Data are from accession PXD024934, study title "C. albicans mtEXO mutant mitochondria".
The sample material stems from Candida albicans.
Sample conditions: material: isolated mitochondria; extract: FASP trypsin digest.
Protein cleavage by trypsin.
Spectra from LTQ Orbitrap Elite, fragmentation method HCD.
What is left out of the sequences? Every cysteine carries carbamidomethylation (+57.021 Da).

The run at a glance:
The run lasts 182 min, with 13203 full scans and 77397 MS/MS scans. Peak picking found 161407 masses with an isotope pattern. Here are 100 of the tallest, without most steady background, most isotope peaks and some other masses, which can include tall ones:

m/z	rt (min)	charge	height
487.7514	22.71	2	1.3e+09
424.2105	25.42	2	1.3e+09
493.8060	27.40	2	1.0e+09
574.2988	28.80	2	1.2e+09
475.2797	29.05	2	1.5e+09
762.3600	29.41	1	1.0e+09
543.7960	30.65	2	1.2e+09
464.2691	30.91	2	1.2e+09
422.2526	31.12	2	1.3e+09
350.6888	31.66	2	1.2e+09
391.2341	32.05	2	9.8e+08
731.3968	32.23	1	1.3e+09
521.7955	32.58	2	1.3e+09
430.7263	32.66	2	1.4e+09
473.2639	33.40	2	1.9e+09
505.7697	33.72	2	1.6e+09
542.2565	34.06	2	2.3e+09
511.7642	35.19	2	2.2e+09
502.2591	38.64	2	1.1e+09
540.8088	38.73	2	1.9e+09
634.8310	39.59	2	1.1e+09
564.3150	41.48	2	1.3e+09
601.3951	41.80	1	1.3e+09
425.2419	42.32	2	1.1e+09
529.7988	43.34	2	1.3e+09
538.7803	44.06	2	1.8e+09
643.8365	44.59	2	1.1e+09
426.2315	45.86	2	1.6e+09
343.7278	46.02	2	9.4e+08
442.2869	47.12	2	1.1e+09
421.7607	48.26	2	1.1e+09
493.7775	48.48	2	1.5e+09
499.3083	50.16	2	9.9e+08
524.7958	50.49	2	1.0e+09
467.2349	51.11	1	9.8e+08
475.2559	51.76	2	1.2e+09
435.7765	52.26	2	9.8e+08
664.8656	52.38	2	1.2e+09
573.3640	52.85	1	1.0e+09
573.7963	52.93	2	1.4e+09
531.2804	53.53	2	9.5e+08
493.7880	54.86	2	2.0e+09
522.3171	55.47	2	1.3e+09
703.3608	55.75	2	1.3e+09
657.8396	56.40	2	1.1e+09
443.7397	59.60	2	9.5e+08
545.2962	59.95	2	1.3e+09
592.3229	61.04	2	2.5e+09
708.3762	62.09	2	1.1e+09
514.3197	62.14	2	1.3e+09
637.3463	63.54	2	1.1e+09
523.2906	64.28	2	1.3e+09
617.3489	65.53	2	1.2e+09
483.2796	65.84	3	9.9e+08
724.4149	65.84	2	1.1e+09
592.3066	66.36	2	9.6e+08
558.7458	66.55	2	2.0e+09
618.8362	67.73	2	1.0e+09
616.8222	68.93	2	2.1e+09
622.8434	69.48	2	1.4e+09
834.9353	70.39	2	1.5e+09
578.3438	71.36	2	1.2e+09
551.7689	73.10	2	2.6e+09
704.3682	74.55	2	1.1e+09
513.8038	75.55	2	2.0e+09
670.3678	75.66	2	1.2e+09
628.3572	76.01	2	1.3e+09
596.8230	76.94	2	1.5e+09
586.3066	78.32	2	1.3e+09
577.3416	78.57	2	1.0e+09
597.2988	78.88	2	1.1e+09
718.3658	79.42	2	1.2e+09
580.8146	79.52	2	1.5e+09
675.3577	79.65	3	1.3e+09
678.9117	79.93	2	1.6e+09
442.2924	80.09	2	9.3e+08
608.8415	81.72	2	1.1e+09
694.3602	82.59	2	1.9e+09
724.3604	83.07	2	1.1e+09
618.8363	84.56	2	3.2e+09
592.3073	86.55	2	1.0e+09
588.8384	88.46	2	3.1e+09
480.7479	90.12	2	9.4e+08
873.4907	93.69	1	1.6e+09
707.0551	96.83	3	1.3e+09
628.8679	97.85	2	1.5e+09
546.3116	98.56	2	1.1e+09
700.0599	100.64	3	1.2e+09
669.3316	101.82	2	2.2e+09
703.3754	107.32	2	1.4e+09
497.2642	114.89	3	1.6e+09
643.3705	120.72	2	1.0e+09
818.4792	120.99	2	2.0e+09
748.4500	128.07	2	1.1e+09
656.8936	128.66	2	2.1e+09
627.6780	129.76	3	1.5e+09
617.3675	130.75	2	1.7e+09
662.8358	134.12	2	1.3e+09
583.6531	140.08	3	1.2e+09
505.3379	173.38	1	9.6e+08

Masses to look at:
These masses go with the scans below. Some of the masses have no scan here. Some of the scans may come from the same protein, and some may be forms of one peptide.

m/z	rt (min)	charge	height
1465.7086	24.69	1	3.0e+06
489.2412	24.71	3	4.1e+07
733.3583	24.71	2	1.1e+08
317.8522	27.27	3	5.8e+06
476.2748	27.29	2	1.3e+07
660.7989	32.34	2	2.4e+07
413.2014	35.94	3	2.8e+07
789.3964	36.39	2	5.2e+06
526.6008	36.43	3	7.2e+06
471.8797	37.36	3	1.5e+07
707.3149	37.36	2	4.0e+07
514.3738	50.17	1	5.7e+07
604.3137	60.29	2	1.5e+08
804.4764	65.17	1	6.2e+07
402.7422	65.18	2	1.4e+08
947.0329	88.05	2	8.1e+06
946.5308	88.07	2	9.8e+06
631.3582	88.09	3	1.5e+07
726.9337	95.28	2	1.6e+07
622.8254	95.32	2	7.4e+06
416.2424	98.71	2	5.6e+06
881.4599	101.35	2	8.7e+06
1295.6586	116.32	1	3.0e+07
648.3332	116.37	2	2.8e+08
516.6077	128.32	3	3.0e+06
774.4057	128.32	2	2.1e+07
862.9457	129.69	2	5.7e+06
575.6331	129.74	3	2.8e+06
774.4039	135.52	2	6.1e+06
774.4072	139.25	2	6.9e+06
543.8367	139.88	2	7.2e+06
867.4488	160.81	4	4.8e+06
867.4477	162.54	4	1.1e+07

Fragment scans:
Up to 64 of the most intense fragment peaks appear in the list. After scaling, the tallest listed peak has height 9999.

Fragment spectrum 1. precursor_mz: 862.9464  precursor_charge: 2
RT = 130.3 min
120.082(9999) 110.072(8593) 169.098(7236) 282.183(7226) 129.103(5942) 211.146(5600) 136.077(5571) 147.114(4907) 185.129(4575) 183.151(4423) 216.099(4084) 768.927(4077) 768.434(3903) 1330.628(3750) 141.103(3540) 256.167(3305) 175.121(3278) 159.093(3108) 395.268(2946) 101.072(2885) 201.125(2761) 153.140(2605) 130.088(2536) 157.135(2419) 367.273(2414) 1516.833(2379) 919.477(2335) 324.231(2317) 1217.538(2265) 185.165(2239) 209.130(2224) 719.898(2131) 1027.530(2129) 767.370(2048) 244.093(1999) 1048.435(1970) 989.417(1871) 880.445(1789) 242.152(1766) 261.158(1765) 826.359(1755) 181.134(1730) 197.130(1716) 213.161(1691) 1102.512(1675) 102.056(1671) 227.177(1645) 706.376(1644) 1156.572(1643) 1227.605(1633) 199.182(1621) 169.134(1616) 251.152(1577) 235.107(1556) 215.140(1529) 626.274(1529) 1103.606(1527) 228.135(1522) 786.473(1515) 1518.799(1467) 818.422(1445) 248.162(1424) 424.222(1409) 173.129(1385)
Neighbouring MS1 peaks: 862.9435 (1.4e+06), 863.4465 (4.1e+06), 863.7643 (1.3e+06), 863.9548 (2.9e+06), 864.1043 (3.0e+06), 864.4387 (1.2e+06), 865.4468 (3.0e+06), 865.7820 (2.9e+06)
Suggested sequence: APLILDLYAESDYNK, probability 99%
Ions assigned:
immonium E: 102.06
y1-H2O: 129.10
y1-NH3: 130.09
immonium Y: 136.08
a2: 141.10
y1: 147.11
b2: 169.10
y2: 261.16
b3: 282.18
int. PLI: 324.23
a4: 367.27
b4: 395.27
y3: 424.22
y14-H2O 2+: 818.42
y7: 826.36
y9: 1102.51
y10: 1217.54
y11: 1330.63

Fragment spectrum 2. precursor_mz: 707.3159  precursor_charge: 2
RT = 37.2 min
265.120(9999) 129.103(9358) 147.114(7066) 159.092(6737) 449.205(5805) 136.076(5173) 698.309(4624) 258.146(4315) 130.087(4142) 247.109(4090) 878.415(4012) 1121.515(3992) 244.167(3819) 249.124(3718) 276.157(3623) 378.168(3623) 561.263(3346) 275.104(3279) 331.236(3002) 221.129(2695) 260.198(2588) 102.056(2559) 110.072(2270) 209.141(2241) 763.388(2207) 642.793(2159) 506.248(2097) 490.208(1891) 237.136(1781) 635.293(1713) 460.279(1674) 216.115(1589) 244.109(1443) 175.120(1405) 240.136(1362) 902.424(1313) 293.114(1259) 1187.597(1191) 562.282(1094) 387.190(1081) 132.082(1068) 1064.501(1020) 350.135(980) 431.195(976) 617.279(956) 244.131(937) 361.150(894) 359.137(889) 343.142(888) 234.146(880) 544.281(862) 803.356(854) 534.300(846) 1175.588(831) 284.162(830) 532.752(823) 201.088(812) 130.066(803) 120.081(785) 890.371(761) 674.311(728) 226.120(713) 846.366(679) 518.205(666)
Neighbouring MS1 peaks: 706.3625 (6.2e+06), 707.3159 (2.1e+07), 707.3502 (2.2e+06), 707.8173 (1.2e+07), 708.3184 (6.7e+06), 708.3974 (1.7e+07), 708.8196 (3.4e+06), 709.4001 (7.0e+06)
Suggested sequence: EYGWDKETEEK, probability 99%
Ions assigned:
a1: 102.06
y1-H2O: 129.10
y1-NH3: 130.09
immonium Y: 136.08
y1: 147.11
immonium W: 159.09
int. GW-CO: 216.12
int. GW: 244.11
int. DK: 244.13
y2-H2O: 258.15
a2: 265.12
b2-H2O: 275.10
y2: 276.16
b2: 293.11
b3: 350.14
int. GWD: 359.14
y3-H2O: 387.19
y7-NH3 2+: 431.20
y4: 506.25
b4-H2O: 518.21
y8 2+: 532.75
y9 2+: 561.26
y5-H2O: 617.28
y5: 635.29
y10 2+: 642.79
prec-H2O 2+: 698.31
y6: 763.39
y7: 878.42
b7-H2O: 890.37
y8: 1064.50
y9: 1121.52

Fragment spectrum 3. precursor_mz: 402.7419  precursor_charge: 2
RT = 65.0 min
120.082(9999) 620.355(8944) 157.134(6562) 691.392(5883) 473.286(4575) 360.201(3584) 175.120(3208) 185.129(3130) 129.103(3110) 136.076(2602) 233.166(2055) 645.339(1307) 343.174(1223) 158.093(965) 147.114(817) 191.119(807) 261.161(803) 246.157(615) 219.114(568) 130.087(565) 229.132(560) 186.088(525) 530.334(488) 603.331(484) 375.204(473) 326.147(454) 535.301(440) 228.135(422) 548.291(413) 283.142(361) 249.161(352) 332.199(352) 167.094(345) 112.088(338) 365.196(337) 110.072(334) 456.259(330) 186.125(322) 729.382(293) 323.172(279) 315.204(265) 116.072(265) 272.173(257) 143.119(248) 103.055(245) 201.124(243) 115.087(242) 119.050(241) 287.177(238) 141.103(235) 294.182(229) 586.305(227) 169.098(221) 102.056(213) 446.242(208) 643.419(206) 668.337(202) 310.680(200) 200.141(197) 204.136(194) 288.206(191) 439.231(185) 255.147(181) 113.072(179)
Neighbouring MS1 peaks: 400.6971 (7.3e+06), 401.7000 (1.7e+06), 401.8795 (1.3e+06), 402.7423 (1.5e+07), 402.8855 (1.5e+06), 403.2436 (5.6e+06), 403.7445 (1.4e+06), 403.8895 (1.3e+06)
Suggested sequence: LAFLNAR, probability 99%
Ions assigned:
immonium R-NH3: 112.09
immonium F: 120.08
a2: 157.13
y1-NH3: 158.09
y1: 175.12
b2: 185.13
int. NA: 186.09
int. AF-CO: 191.12
int. LN-CO: 200.14
int. AF: 219.11
int. LN: 228.14
y2-NH3: 229.13
int. FL-CO: 233.17
y2: 246.16
int. FL: 261.16
y5 2+: 310.68
b3: 332.20
y3-NH3: 343.17
y3: 360.20
int. FLN: 375.20
int. AFLN: 446.24
y4-NH3: 456.26
y4: 473.29
y5-NH3: 603.33
y5: 620.36
y6: 691.39

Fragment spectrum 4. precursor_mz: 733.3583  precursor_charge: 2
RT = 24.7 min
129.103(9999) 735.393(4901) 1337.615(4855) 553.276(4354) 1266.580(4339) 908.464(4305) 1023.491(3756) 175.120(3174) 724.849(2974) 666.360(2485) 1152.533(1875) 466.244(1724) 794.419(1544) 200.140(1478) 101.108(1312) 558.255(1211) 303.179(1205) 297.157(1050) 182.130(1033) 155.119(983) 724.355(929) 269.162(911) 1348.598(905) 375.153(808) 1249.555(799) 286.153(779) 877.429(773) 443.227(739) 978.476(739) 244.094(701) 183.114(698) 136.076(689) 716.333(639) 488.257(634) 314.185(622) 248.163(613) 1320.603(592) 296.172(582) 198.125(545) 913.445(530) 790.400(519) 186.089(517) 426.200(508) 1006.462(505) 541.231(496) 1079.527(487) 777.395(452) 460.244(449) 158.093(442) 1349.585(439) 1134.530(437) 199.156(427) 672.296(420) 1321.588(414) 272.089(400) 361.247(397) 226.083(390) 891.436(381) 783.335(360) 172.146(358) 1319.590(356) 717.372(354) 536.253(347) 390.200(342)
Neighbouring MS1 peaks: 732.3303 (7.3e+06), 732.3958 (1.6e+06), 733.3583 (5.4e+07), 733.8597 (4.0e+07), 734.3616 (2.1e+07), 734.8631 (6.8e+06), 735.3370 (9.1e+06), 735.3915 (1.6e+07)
Suggested sequence: KANEDNQLSYQR, probability 99%
Ions assigned:
a1: 101.11
immonium Y: 136.08
y1-NH3: 158.09
a2: 172.15
y1: 175.12
b2-H2O: 182.13
b2-NH3: 183.11
int. AN: 186.09
b2: 200.14
int. NE-H2O: 226.08
int. NE: 244.09
y2-NH3: 286.15
b3-H2O: 296.17
b3-NH3: 297.16
y2: 303.18
b3: 314.19
b4-NH3: 426.20
b4: 443.23
y3: 466.24
y4-NH3: 536.25
b5-NH3: 541.23
y4: 553.28
b5: 558.26
y5: 666.36
b6: 672.30
prec-H2O 2+: 724.36
prec-NH3 2+: 724.85
y6-NH3: 777.40
b7-NH3: 783.34
y6: 794.42
y7-NH3: 891.44
y7: 908.46
b8: 913.45
y8-NH3: 1006.46
y8: 1023.49
y9-H2O: 1134.53
y9: 1152.53
y10-NH3: 1249.56
y10: 1266.58
y11: 1337.62

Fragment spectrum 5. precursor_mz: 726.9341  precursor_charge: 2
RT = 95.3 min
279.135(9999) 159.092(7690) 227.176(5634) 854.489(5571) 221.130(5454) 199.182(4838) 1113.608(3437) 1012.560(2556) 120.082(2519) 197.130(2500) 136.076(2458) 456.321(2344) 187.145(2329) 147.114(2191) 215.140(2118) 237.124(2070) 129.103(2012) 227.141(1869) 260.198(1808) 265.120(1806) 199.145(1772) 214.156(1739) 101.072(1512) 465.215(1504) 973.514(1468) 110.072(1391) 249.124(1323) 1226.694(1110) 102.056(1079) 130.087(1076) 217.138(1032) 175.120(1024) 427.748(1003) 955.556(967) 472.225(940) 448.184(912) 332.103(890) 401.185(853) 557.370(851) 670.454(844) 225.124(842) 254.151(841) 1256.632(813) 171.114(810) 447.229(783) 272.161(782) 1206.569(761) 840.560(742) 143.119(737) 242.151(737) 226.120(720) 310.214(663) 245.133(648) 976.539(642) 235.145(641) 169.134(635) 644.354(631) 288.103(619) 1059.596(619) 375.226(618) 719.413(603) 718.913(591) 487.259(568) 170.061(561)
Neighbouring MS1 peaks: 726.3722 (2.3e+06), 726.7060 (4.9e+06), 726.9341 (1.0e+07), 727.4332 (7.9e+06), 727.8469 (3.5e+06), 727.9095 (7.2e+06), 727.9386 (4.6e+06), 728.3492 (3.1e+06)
Suggested sequence: LLITGTPLQNNLR, probability 99%
Ions assigned:
immonium Q: 101.07
y1: 175.12
a2: 199.18
b2: 227.18
int. ITG-H2O: 254.15
int. ITG: 272.16
y7 2+: 427.75
y5: 644.35
y7: 854.49
y9: 1012.56
y10: 1113.61
y11: 1226.69
Further peaks fit a co-eluting peptide: QLEEDGIITPVLK, 2+, precursor 727.91. Ions: y1 147.11, b2 242.15, y2 260.20, y4 456.32, y5 557.37, y6 670.45, y8 840.56

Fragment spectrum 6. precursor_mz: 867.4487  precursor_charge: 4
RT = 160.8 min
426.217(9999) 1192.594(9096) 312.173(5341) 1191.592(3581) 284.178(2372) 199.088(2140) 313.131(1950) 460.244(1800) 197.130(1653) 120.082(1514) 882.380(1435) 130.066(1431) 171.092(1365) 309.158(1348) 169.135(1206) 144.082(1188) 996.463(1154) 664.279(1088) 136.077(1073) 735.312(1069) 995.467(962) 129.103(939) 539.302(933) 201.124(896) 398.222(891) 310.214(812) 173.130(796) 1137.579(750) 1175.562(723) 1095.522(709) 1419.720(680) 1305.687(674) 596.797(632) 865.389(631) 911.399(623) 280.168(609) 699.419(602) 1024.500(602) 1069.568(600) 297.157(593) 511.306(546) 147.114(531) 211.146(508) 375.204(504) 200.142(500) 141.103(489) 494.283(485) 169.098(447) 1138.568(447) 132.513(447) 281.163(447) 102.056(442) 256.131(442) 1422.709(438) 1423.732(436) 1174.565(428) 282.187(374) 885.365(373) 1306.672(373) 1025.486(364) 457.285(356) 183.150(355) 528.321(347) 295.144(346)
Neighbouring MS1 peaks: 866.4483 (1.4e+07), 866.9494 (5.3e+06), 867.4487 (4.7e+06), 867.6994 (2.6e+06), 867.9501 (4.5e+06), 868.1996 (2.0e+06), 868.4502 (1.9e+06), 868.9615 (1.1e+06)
Against scan 1, this peptide measures about 1741.89 Da heavier. Shared peaks include scan 1's b2, b3 and y1.
Suggested sequence: APLILDLYAESDYNKLPVTLAATEEFEPSEK, probability 60%; or other, probability 40%
Ions assigned:
immonium E: 102.06
immonium F: 120.08
y1-H2O: 129.10
y2-NH3 2+: 130.07
immonium Y: 136.08
a2: 141.10
y1: 147.11
b2: 169.10
b3: 282.19
y5 2+: 295.14
y4: 460.24
y7: 865.39
y21-H2O 2+: 1175.56
y25 2+: 1422.71

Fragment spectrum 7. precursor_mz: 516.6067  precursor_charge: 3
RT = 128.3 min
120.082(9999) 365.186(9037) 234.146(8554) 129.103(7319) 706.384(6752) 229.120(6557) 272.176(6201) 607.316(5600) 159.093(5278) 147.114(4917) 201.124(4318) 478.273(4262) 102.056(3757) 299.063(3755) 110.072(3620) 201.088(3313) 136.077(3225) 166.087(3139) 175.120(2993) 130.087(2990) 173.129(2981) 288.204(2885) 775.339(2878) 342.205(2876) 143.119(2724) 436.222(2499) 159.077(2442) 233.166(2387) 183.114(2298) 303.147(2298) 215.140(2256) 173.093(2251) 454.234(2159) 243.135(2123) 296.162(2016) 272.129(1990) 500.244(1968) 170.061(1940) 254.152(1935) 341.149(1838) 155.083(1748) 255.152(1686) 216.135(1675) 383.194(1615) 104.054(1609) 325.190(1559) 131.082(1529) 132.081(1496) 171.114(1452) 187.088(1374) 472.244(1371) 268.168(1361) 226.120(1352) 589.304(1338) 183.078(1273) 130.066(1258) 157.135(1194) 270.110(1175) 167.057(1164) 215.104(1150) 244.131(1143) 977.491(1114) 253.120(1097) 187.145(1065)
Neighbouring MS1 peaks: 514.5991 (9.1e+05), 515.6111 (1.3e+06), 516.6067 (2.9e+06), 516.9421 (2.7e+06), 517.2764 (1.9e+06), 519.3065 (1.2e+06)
Suggested sequence: EALSAVDGVVEIMSK, probability 99%
Ions assigned:
a1: 102.06
immonium M: 104.05
y1-H2O: 129.10
y1-NH3: 130.09
y1: 147.11
a2: 173.09
b2-H2O: 183.08
b2: 201.09
y2-H2O: 216.14
y2: 234.15
b3-H2O: 296.16
int. VEI: 342.21
y3: 365.19
b4-H2O: 383.19
b5-H2O: 454.23
b5: 472.24
y4: 478.27
y5-H2O: 589.30
y5: 607.32
y6: 706.38

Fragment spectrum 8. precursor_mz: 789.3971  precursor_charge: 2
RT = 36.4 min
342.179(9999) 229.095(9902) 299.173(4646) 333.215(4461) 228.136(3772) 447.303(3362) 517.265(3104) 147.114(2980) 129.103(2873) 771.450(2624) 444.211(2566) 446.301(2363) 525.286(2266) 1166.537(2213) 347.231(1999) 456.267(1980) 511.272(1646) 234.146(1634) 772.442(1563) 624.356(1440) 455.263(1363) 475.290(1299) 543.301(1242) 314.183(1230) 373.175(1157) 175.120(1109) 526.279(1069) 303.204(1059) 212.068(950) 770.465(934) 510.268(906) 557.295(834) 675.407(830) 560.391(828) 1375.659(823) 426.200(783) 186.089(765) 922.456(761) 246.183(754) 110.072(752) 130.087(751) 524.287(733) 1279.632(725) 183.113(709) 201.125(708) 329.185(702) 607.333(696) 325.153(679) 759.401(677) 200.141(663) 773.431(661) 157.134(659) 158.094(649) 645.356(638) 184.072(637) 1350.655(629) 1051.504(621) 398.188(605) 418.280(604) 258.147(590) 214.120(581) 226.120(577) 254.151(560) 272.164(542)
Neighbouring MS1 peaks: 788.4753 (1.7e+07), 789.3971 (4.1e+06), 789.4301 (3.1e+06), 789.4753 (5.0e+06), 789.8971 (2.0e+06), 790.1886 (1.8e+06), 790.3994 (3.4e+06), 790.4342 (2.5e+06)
Suggested sequence: INAIDEYNKPGSEK, probability 99%
Ions assigned:
y1-H2O: 129.10
y1-NH3: 130.09
y1: 147.11
a2: 200.14
b2: 228.14
y2-H2O: 258.15
b3: 299.17
y5: 517.27
y6: 645.36
y7: 759.40
y8: 922.46
y9: 1051.50
y10: 1166.54
y11: 1279.63
y12: 1350.66

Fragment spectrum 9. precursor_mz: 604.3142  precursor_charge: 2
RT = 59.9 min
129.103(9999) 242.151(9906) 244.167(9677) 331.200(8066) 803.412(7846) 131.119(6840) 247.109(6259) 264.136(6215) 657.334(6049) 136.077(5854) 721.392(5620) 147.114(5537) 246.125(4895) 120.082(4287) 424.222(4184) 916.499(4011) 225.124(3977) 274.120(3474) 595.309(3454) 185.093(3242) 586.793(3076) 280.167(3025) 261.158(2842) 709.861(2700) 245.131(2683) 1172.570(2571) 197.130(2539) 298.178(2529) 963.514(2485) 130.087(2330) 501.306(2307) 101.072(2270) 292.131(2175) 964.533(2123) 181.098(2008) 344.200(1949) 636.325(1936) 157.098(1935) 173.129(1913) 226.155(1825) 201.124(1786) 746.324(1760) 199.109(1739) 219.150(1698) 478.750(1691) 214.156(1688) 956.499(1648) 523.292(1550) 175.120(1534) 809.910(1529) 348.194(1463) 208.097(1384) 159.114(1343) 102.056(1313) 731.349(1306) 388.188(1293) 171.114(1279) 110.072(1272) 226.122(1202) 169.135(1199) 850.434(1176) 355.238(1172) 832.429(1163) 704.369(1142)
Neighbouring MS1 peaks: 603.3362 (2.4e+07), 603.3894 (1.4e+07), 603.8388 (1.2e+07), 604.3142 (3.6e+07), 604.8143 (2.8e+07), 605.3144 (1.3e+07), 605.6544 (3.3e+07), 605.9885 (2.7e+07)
Suggested sequence: QYIGNMGISPK, probability 99%
Ions assigned:
a1: 101.07
y1-H2O: 129.10
y1-NH3: 130.09
immonium Y: 136.08
y1: 147.11
y2-H2O: 226.16
y5-H2O 2+: 242.15
y2: 244.17
a2: 264.14
b2-H2O: 274.12
int. ISP-H2O: 280.17
b2: 292.13
int. ISP: 298.18
y3: 331.20
b3-NH3: 388.19
y5: 501.31
prec-H2O 2+: 595.31
y8: 803.41
y9: 916.50

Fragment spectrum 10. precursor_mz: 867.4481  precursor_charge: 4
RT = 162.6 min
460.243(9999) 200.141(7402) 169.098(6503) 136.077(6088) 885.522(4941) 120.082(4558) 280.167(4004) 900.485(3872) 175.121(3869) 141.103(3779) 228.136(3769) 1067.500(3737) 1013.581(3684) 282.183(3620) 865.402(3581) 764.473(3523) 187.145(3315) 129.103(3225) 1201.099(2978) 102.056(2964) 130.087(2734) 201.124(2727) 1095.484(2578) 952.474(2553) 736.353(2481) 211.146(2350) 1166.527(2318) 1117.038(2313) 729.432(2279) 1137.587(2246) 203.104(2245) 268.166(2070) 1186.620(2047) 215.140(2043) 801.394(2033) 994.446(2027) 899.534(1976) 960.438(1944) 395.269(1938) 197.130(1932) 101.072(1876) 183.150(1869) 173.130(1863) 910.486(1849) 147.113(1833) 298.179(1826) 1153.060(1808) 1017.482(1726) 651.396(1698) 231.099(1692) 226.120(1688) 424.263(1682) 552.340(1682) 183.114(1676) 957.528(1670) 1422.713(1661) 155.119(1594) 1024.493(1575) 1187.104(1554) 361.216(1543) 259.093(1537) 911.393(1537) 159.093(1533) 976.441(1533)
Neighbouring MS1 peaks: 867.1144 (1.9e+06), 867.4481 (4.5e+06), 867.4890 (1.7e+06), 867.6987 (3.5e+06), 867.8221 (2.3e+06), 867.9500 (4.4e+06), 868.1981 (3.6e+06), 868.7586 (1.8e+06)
Relative to scan 1, the neutral mass is about 1741.89 Da heavier. Shared peaks include scan 1's b2, b3, b4 and y1.
Suggested sequence: APLILDLYAESDYNKLPVTLAATEEFEPSEK, probability 90%
Ions assigned:
immonium E: 102.06
immonium F: 120.08
y1-H2O: 129.10
y1-NH3: 130.09
immonium Y: 136.08
a2: 141.10
y1: 147.11
b2: 169.10
int. PVT-H2O: 280.17
b3: 282.18
int. PVT: 298.18
b4: 395.27
y4: 460.24
int. PLILD: 552.34
y6: 736.35
y7: 865.40
b8: 899.53
b16 2+: 910.49
y8-H2O: 976.44
y8: 994.45
y9: 1095.48
y10: 1166.53
b11: 1186.62
y25 2+: 1422.71

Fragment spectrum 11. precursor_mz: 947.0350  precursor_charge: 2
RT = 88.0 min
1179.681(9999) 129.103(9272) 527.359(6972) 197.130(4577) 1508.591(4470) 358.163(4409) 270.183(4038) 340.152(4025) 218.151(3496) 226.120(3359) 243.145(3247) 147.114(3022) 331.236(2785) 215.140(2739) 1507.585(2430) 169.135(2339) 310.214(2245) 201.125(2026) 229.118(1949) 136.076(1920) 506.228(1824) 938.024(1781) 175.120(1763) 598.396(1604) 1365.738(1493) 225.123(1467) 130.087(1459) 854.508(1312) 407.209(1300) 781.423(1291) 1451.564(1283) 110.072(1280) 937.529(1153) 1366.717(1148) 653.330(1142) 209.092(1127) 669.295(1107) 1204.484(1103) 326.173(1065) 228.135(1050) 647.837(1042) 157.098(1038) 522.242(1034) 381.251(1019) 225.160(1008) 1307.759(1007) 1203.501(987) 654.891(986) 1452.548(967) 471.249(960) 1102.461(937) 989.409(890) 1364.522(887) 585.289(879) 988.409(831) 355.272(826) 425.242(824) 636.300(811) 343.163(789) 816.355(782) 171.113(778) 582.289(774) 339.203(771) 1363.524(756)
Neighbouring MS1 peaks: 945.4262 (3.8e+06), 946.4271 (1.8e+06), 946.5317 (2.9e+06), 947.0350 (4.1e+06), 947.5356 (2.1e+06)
Suggested sequence: EIDLNKPLDANAAPVLAK picked at isotope +1, probability 99%
Ions assigned:
y1-H2O: 129.10
y1-NH3: 130.09
y1: 147.11
int. PV-CO: 169.14
int. PV: 197.13
y2-NH3: 201.13
a2: 215.14
y2: 218.15
b2-H2O: 225.12
int. LN: 228.14
int. ID: 229.12
int. NK: 243.15
int. PVL: 310.21
int. PLD: 326.17
y3: 331.24
int. AAPV: 339.20
b3-H2O: 340.15
int. DLN: 343.16
b3: 358.16
int. APVL: 381.25
b4: 471.25
y5: 527.36
int. PLDANA: 582.29
b5: 585.29
y6: 598.40
b12 2+: 647.84
b15 2+: 781.42
y9: 854.51
prec-H2O 2+: 937.53
prec-NH3 2+: 938.02
y12: 1179.68
y13: 1307.76

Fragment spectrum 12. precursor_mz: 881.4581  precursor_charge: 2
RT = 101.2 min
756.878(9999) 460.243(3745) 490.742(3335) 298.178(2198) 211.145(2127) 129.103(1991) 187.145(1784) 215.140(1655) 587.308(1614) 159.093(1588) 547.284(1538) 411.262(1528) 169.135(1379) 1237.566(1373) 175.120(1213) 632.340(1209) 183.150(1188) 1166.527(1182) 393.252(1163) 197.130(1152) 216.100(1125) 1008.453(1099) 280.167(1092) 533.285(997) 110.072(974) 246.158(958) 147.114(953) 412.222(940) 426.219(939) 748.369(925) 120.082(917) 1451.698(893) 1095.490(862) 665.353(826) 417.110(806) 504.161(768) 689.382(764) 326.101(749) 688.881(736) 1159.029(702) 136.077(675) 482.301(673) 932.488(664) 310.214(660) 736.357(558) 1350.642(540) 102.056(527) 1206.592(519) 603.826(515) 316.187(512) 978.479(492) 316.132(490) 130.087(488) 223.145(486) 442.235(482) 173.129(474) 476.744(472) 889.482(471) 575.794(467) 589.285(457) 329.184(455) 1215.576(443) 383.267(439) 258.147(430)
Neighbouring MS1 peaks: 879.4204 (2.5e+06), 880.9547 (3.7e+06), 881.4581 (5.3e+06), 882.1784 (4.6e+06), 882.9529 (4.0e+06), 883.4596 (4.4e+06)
Suggested sequence: LPVTLAATEEFEPSEK picked at isotope +1, probability 99%
Ions assigned:
immonium E: 102.06
immonium F: 120.08
y1-H2O: 129.10
y1-NH3: 130.09
y1: 147.11
a2: 183.15
b2: 211.15
y2-H2O: 258.15
int. PVT-H2O: 280.17
int. PVT: 298.18
b3: 310.21
a4: 383.27
b4-H2O: 393.25
b4: 411.26
y4-H2O: 442.24
y4: 460.24
int. PVTLA: 482.30
y5: 589.29
y6: 736.36
y9: 1095.49
y10: 1166.53
y11: 1237.57
y12: 1350.64
y13: 1451.70

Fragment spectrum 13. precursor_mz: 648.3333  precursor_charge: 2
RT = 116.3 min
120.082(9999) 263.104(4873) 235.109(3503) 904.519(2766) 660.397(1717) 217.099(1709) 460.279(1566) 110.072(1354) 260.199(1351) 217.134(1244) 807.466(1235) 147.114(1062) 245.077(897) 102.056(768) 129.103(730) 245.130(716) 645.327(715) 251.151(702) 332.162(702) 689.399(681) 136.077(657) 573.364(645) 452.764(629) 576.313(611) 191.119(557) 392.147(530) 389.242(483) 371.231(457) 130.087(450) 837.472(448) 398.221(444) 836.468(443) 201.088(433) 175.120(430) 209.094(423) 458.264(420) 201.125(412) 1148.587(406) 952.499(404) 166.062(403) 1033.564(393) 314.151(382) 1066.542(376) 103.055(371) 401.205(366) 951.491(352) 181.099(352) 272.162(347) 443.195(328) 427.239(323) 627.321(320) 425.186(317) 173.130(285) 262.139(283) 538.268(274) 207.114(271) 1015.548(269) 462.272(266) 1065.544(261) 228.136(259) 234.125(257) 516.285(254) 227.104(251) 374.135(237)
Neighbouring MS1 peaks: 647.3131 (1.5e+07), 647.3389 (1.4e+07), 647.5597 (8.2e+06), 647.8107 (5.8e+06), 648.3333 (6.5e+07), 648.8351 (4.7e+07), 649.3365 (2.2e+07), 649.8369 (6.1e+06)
Suggested sequence: FDEPFSIAELK, probability 99%
Ions assigned:
immonium E: 102.06
immonium F: 120.08
y1-H2O: 129.10
y1-NH3: 130.09
y1: 147.11
int. SI-CO: 173.13
int. AE: 201.09
int. SI: 201.13
int. EP-H2O: 209.09
int. PF-CO: 217.13
int. EP: 227.10
a2: 235.11
int. DE: 245.08
int. PF: 245.13
y2: 260.20
b2: 263.10
int. SIA: 272.16
int. PFS-H2O: 314.15
int. PFS: 332.16
y3-H2O: 371.23
b3-H2O: 374.14
y3: 389.24
b3: 392.15
int. SIAE: 401.21
y8 2+: 452.76
y4: 460.28
int. PFSIA: 516.29
y5: 573.36
int. PFSIAE: 645.33
y6: 660.40
y7: 807.47
y8: 904.52
y9-H2O: 1015.55
y9: 1033.56
y10: 1148.59

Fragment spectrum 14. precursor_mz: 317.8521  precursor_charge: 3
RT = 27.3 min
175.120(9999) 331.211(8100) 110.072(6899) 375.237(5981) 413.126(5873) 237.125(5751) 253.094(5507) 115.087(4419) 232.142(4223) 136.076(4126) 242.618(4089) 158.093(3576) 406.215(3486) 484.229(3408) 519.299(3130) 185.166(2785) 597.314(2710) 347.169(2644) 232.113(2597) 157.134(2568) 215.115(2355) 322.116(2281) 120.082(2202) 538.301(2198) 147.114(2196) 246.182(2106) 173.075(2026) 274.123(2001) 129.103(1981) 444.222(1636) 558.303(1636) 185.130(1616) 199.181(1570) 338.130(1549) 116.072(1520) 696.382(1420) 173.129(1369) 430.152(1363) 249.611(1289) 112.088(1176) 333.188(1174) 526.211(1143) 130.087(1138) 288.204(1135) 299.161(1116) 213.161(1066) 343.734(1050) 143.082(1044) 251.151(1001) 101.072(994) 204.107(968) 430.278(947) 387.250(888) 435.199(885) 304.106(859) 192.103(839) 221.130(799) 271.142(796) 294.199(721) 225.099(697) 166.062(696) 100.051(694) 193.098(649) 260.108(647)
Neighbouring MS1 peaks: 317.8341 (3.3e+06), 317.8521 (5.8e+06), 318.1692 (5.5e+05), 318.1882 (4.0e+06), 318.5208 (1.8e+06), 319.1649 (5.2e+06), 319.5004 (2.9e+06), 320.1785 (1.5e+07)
Suggested sequence: AAIVLHGDR, probability 98%
Ions assigned:
immonium H: 110.07
immonium R-NH3: 112.09
a2: 115.09
b2: 143.08
y1-NH3: 158.09
y1: 175.12
y4 2+: 242.62
y5 2+: 299.16
y3: 347.17
y4: 484.23
y5: 597.31
y6: 696.38

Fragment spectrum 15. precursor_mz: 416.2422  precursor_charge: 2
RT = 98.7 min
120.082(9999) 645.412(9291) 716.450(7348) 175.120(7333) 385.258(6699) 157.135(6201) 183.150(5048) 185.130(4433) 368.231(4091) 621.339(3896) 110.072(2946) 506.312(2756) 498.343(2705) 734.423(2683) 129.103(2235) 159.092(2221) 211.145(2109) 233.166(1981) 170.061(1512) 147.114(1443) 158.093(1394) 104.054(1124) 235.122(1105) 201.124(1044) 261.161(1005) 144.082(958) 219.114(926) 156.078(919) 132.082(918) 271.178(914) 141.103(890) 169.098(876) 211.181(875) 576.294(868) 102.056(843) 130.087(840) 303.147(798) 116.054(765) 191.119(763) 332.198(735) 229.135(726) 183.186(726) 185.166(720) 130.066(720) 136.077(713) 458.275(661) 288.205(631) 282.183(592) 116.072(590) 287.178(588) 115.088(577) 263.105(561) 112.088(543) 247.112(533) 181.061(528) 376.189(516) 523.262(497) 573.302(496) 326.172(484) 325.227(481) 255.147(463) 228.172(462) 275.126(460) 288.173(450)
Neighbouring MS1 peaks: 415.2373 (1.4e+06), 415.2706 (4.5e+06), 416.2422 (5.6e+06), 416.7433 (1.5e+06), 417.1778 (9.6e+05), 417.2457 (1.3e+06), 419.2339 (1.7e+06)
Suggested sequence: DAFLPLR, probability 85%; or other, probability 15%
Ions assigned:
immonium R-NH3: 112.09
immonium F: 120.08
y1-NH3: 158.09
y1: 175.12
int. LP-CO: 183.15
int. AF-CO: 191.12
int. LP: 211.15
int. AF: 219.11
int. FL-CO: 233.17
int. FL: 261.16
y2-NH3: 271.18
y2: 288.21
int. AFL: 332.20
y3-NH3: 368.23
y3: 385.26
y4: 498.34
y5: 645.41
y6: 716.45

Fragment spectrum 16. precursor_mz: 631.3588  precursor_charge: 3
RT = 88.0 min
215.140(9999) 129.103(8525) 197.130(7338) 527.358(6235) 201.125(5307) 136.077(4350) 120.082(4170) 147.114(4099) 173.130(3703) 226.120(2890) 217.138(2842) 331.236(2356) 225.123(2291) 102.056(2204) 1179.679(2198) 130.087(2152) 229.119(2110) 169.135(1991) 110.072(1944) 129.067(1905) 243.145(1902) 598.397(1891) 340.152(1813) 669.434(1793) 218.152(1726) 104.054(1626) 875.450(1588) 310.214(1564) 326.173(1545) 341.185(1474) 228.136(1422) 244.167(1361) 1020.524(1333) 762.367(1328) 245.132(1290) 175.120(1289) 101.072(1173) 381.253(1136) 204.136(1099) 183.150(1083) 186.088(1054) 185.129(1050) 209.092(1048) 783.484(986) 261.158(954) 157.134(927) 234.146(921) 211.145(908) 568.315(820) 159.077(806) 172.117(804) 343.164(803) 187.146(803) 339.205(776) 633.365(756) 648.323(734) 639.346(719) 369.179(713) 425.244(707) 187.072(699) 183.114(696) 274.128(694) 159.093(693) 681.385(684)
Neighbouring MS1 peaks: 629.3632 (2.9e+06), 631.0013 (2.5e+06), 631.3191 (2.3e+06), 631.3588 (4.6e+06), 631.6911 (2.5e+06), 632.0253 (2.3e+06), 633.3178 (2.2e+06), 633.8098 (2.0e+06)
Suggested sequence: EIDLNKPLDANAAPVLAK, probability 90%
Ions assigned:
a1: 102.06
y1-H2O: 129.10
y1-NH3: 130.09
y1: 147.11
y2-NH3: 201.13
a2: 215.14
y2: 218.15
b2-H2O: 225.12
int. PVL: 310.21
int. PLD: 326.17
y3: 331.24
int. AAPV: 339.21
b3-H2O: 340.15
int. DLN: 343.16
int. APVL: 381.25
y5: 527.36
y6: 598.40
y7: 669.43
y8: 783.48
y12: 1179.68

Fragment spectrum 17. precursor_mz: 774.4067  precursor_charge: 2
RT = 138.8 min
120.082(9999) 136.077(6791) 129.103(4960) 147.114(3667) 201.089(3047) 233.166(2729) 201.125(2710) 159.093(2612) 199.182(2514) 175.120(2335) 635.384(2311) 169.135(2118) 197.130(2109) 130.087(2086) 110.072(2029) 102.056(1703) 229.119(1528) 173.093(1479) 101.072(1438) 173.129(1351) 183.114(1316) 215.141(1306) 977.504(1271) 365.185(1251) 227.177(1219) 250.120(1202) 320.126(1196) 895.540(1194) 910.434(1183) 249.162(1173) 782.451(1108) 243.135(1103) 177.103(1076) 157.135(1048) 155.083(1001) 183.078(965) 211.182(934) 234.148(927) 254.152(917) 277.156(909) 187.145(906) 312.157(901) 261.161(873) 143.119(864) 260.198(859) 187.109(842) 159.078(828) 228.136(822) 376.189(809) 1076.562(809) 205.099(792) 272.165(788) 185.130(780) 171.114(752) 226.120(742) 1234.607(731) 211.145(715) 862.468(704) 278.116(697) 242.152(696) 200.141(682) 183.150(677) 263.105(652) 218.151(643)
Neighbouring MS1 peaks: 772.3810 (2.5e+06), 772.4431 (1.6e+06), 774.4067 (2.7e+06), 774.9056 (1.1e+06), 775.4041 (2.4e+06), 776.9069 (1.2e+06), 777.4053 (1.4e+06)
Same neutral mass as scan 7, at another charge, but 10 min later. The peaks in common include that scan's b2, y1, y2 and y3.
Suggested sequence: EALSAVDGVVEIMSK, probability 99%
Ions assigned:
a1: 102.06
y1-H2O: 129.10
y1-NH3: 130.09
y1: 147.11
a2: 173.09
b2-H2O: 183.08
b2: 201.09
y2: 234.15
y3: 365.19
y8: 862.47
y9: 977.50
y10: 1076.56

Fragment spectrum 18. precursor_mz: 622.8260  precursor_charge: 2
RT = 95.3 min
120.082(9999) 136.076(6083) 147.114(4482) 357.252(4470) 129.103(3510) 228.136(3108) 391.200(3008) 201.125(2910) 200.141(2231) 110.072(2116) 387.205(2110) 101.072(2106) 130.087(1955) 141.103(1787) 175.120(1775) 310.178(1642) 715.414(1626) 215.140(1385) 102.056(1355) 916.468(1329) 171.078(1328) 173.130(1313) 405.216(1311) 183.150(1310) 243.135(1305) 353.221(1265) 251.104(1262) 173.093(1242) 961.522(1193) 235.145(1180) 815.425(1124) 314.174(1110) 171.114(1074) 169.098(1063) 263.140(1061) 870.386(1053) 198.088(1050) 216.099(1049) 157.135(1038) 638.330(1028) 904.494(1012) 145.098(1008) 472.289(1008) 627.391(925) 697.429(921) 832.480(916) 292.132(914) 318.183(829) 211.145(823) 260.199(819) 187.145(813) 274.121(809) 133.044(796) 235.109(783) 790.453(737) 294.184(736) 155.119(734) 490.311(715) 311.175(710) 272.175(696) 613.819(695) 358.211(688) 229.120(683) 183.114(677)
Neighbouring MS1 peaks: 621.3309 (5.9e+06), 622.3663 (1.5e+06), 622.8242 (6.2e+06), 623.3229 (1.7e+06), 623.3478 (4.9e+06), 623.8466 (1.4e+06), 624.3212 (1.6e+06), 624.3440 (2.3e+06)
Suggested sequence: QSLTDDLDPLK, probability 99%
Ions assigned:
a1: 101.07
y1-H2O: 129.10
y1-NH3: 130.09
y1: 147.11
b2-H2O: 198.09
b2: 216.10
y2: 260.20
b3-H2O: 311.18
y3: 357.25
prec-H2O 2+: 613.82
y7: 815.43
b8-H2O: 870.39
y8: 916.47

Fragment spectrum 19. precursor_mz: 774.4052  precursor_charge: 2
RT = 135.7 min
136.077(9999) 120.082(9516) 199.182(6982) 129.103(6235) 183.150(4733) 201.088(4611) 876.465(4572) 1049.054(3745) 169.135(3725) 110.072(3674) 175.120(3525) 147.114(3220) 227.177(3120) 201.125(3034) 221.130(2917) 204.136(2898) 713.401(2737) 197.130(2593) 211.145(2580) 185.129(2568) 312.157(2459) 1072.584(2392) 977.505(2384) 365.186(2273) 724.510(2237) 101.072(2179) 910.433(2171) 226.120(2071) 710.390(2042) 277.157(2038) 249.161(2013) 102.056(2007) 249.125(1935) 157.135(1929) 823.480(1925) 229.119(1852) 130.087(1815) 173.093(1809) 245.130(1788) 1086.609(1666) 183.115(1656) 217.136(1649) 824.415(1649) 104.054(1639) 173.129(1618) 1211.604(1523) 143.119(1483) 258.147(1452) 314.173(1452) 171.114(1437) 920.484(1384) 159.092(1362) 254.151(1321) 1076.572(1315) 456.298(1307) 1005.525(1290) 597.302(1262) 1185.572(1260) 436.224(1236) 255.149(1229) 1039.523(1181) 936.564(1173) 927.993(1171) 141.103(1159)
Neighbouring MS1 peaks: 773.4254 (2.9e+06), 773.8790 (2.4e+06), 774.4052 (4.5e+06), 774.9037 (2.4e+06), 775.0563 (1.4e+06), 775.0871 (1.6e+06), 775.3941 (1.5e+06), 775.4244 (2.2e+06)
The same neutral mass as scan 7, at another charge, but 7 min later. Recurring here: scan 7's b2, y1 and y3.
Suggested sequence: EALSAVDGVVEIMSK, probability 90%
Ions assigned:
a1: 102.06
immonium M: 104.05
y1-H2O: 129.10
y1-NH3: 130.09
y1: 147.11
a2: 173.09
b2: 201.09
b3: 314.17
y3: 365.19
b9-H2O: 824.42
y9: 977.51
y10: 1076.57

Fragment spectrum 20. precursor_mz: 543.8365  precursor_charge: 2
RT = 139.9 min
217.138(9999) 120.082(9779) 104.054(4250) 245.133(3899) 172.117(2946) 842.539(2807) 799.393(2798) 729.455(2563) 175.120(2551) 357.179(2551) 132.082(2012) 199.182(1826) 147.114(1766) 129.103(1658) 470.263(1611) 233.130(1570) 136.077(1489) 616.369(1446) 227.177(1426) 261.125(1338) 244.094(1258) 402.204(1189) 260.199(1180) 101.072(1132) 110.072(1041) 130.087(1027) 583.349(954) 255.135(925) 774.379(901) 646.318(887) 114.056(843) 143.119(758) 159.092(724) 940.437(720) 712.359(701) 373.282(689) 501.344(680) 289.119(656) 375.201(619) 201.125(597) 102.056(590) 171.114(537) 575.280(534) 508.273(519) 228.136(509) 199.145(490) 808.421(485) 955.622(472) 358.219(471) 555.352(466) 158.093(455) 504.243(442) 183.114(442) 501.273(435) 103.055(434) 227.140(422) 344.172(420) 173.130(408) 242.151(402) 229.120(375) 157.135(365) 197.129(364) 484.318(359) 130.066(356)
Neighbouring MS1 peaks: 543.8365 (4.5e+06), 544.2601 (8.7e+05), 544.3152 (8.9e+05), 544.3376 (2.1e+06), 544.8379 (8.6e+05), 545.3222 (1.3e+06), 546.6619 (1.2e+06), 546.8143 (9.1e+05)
Suggested sequence: MLILDQLLK, probability 99%
Ions assigned:
immonium Q: 101.07
immonium M: 104.05
y1-H2O: 129.10
y1-NH3: 130.09
y1: 147.11
a2: 217.14
b2: 245.13
y2: 260.20
int. LDQ: 357.18
b3: 358.22
y3: 373.28
int. ILDQ: 470.26
y4-NH3: 484.32
y4: 501.34
y5: 616.37
y6: 729.46
y7: 842.54
y8: 955.62

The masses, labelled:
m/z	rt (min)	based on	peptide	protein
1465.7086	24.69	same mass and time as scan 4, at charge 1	KANEDNQLSYQR	GUT2
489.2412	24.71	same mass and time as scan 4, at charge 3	KANEDNQLSYQR	GUT2
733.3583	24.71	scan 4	KANEDNQLSYQR	GUT2
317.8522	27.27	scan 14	AAIVLHGDR	PHO86
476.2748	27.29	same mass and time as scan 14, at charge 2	AAIVLHGDR	PHO86
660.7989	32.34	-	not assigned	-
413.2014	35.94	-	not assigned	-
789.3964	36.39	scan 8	INAIDEYNKPGSEK	Chromatin-remodeling ATPase (A0A1D8PE13)
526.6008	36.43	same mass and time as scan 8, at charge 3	INAIDEYNKPGSEK	Chromatin-remodeling ATPase (A0A1D8PE13)
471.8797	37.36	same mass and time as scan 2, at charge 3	EYGWDKETEEK	GUT2
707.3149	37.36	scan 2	EYGWDKETEEK	GUT2
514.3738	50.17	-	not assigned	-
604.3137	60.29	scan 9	QYIGNMGISPK	GUT2
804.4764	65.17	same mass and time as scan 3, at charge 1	LAFLNAR	GUT2
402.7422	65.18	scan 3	LAFLNAR	GUT2
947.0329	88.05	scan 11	EIDLNKPLDANAAPVLAK picked at isotope +1	PHO86
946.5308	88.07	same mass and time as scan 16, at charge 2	EIDLNKPLDANAAPVLAK	PHO86
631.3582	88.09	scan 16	EIDLNKPLDANAAPVLAK	PHO86
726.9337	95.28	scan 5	LLITGTPLQNNLR	Chromatin-remodeling ATPase (A0A1D8PE13)
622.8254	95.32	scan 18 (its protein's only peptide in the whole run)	QSLTDDLDPLK	BOI2 (rests on one peptide)
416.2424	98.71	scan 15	DAFLPLR	-
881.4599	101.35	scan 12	LPVTLAATEEFEPSEK picked at isotope +1	GUT2
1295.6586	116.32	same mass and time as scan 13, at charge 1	FDEPFSIAELK	GUT2
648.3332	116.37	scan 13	FDEPFSIAELK	GUT2
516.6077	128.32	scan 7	EALSAVDGVVEIMSK	GUT2
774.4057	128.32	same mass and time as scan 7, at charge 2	EALSAVDGVVEIMSK	GUT2
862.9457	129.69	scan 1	APLILDLYAESDYNK	GUT2
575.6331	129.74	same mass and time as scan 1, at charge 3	APLILDLYAESDYNK	GUT2
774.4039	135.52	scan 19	EALSAVDGVVEIMSK	GUT2
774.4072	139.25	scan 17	EALSAVDGVVEIMSK	GUT2
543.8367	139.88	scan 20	MLILDQLLK	Chromatin-remodeling ATPase (A0A1D8PE13)
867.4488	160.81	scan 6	APLILDLYAESDYNKLPVTLAATEEFEPSEK (uncertain)	GUT2, if the peptide is right
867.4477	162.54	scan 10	APLILDLYAESDYNKLPVTLAATEEFEPSEK	GUT2

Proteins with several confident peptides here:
- Scans 1, 2, 3, 4, 7, 9, 10, 12, 13, 17 and 19: 9 peptides of Glycerol-3-phosphate dehydrogenase (GUT2, A0A1D8PMP1). These scans cover residues 517-570, 591-623 and 630-640 of its 650 residues. Scan 6 may belong here too.
- Scans 5, 8 and 20: 3 peptides of Chromatin-remodeling ATPase (CAALFM_C107340WA, A0A1D8PE13). These scans cover residues 285-297, 442-450 and 496-509 of its 1017 residues.
- Scans 11, 14 and 16: 2 peptides of Pho86p (PHO86, A0A1D8PI08). These scans cover residues 6-23 and 33-41 of its 335 residues.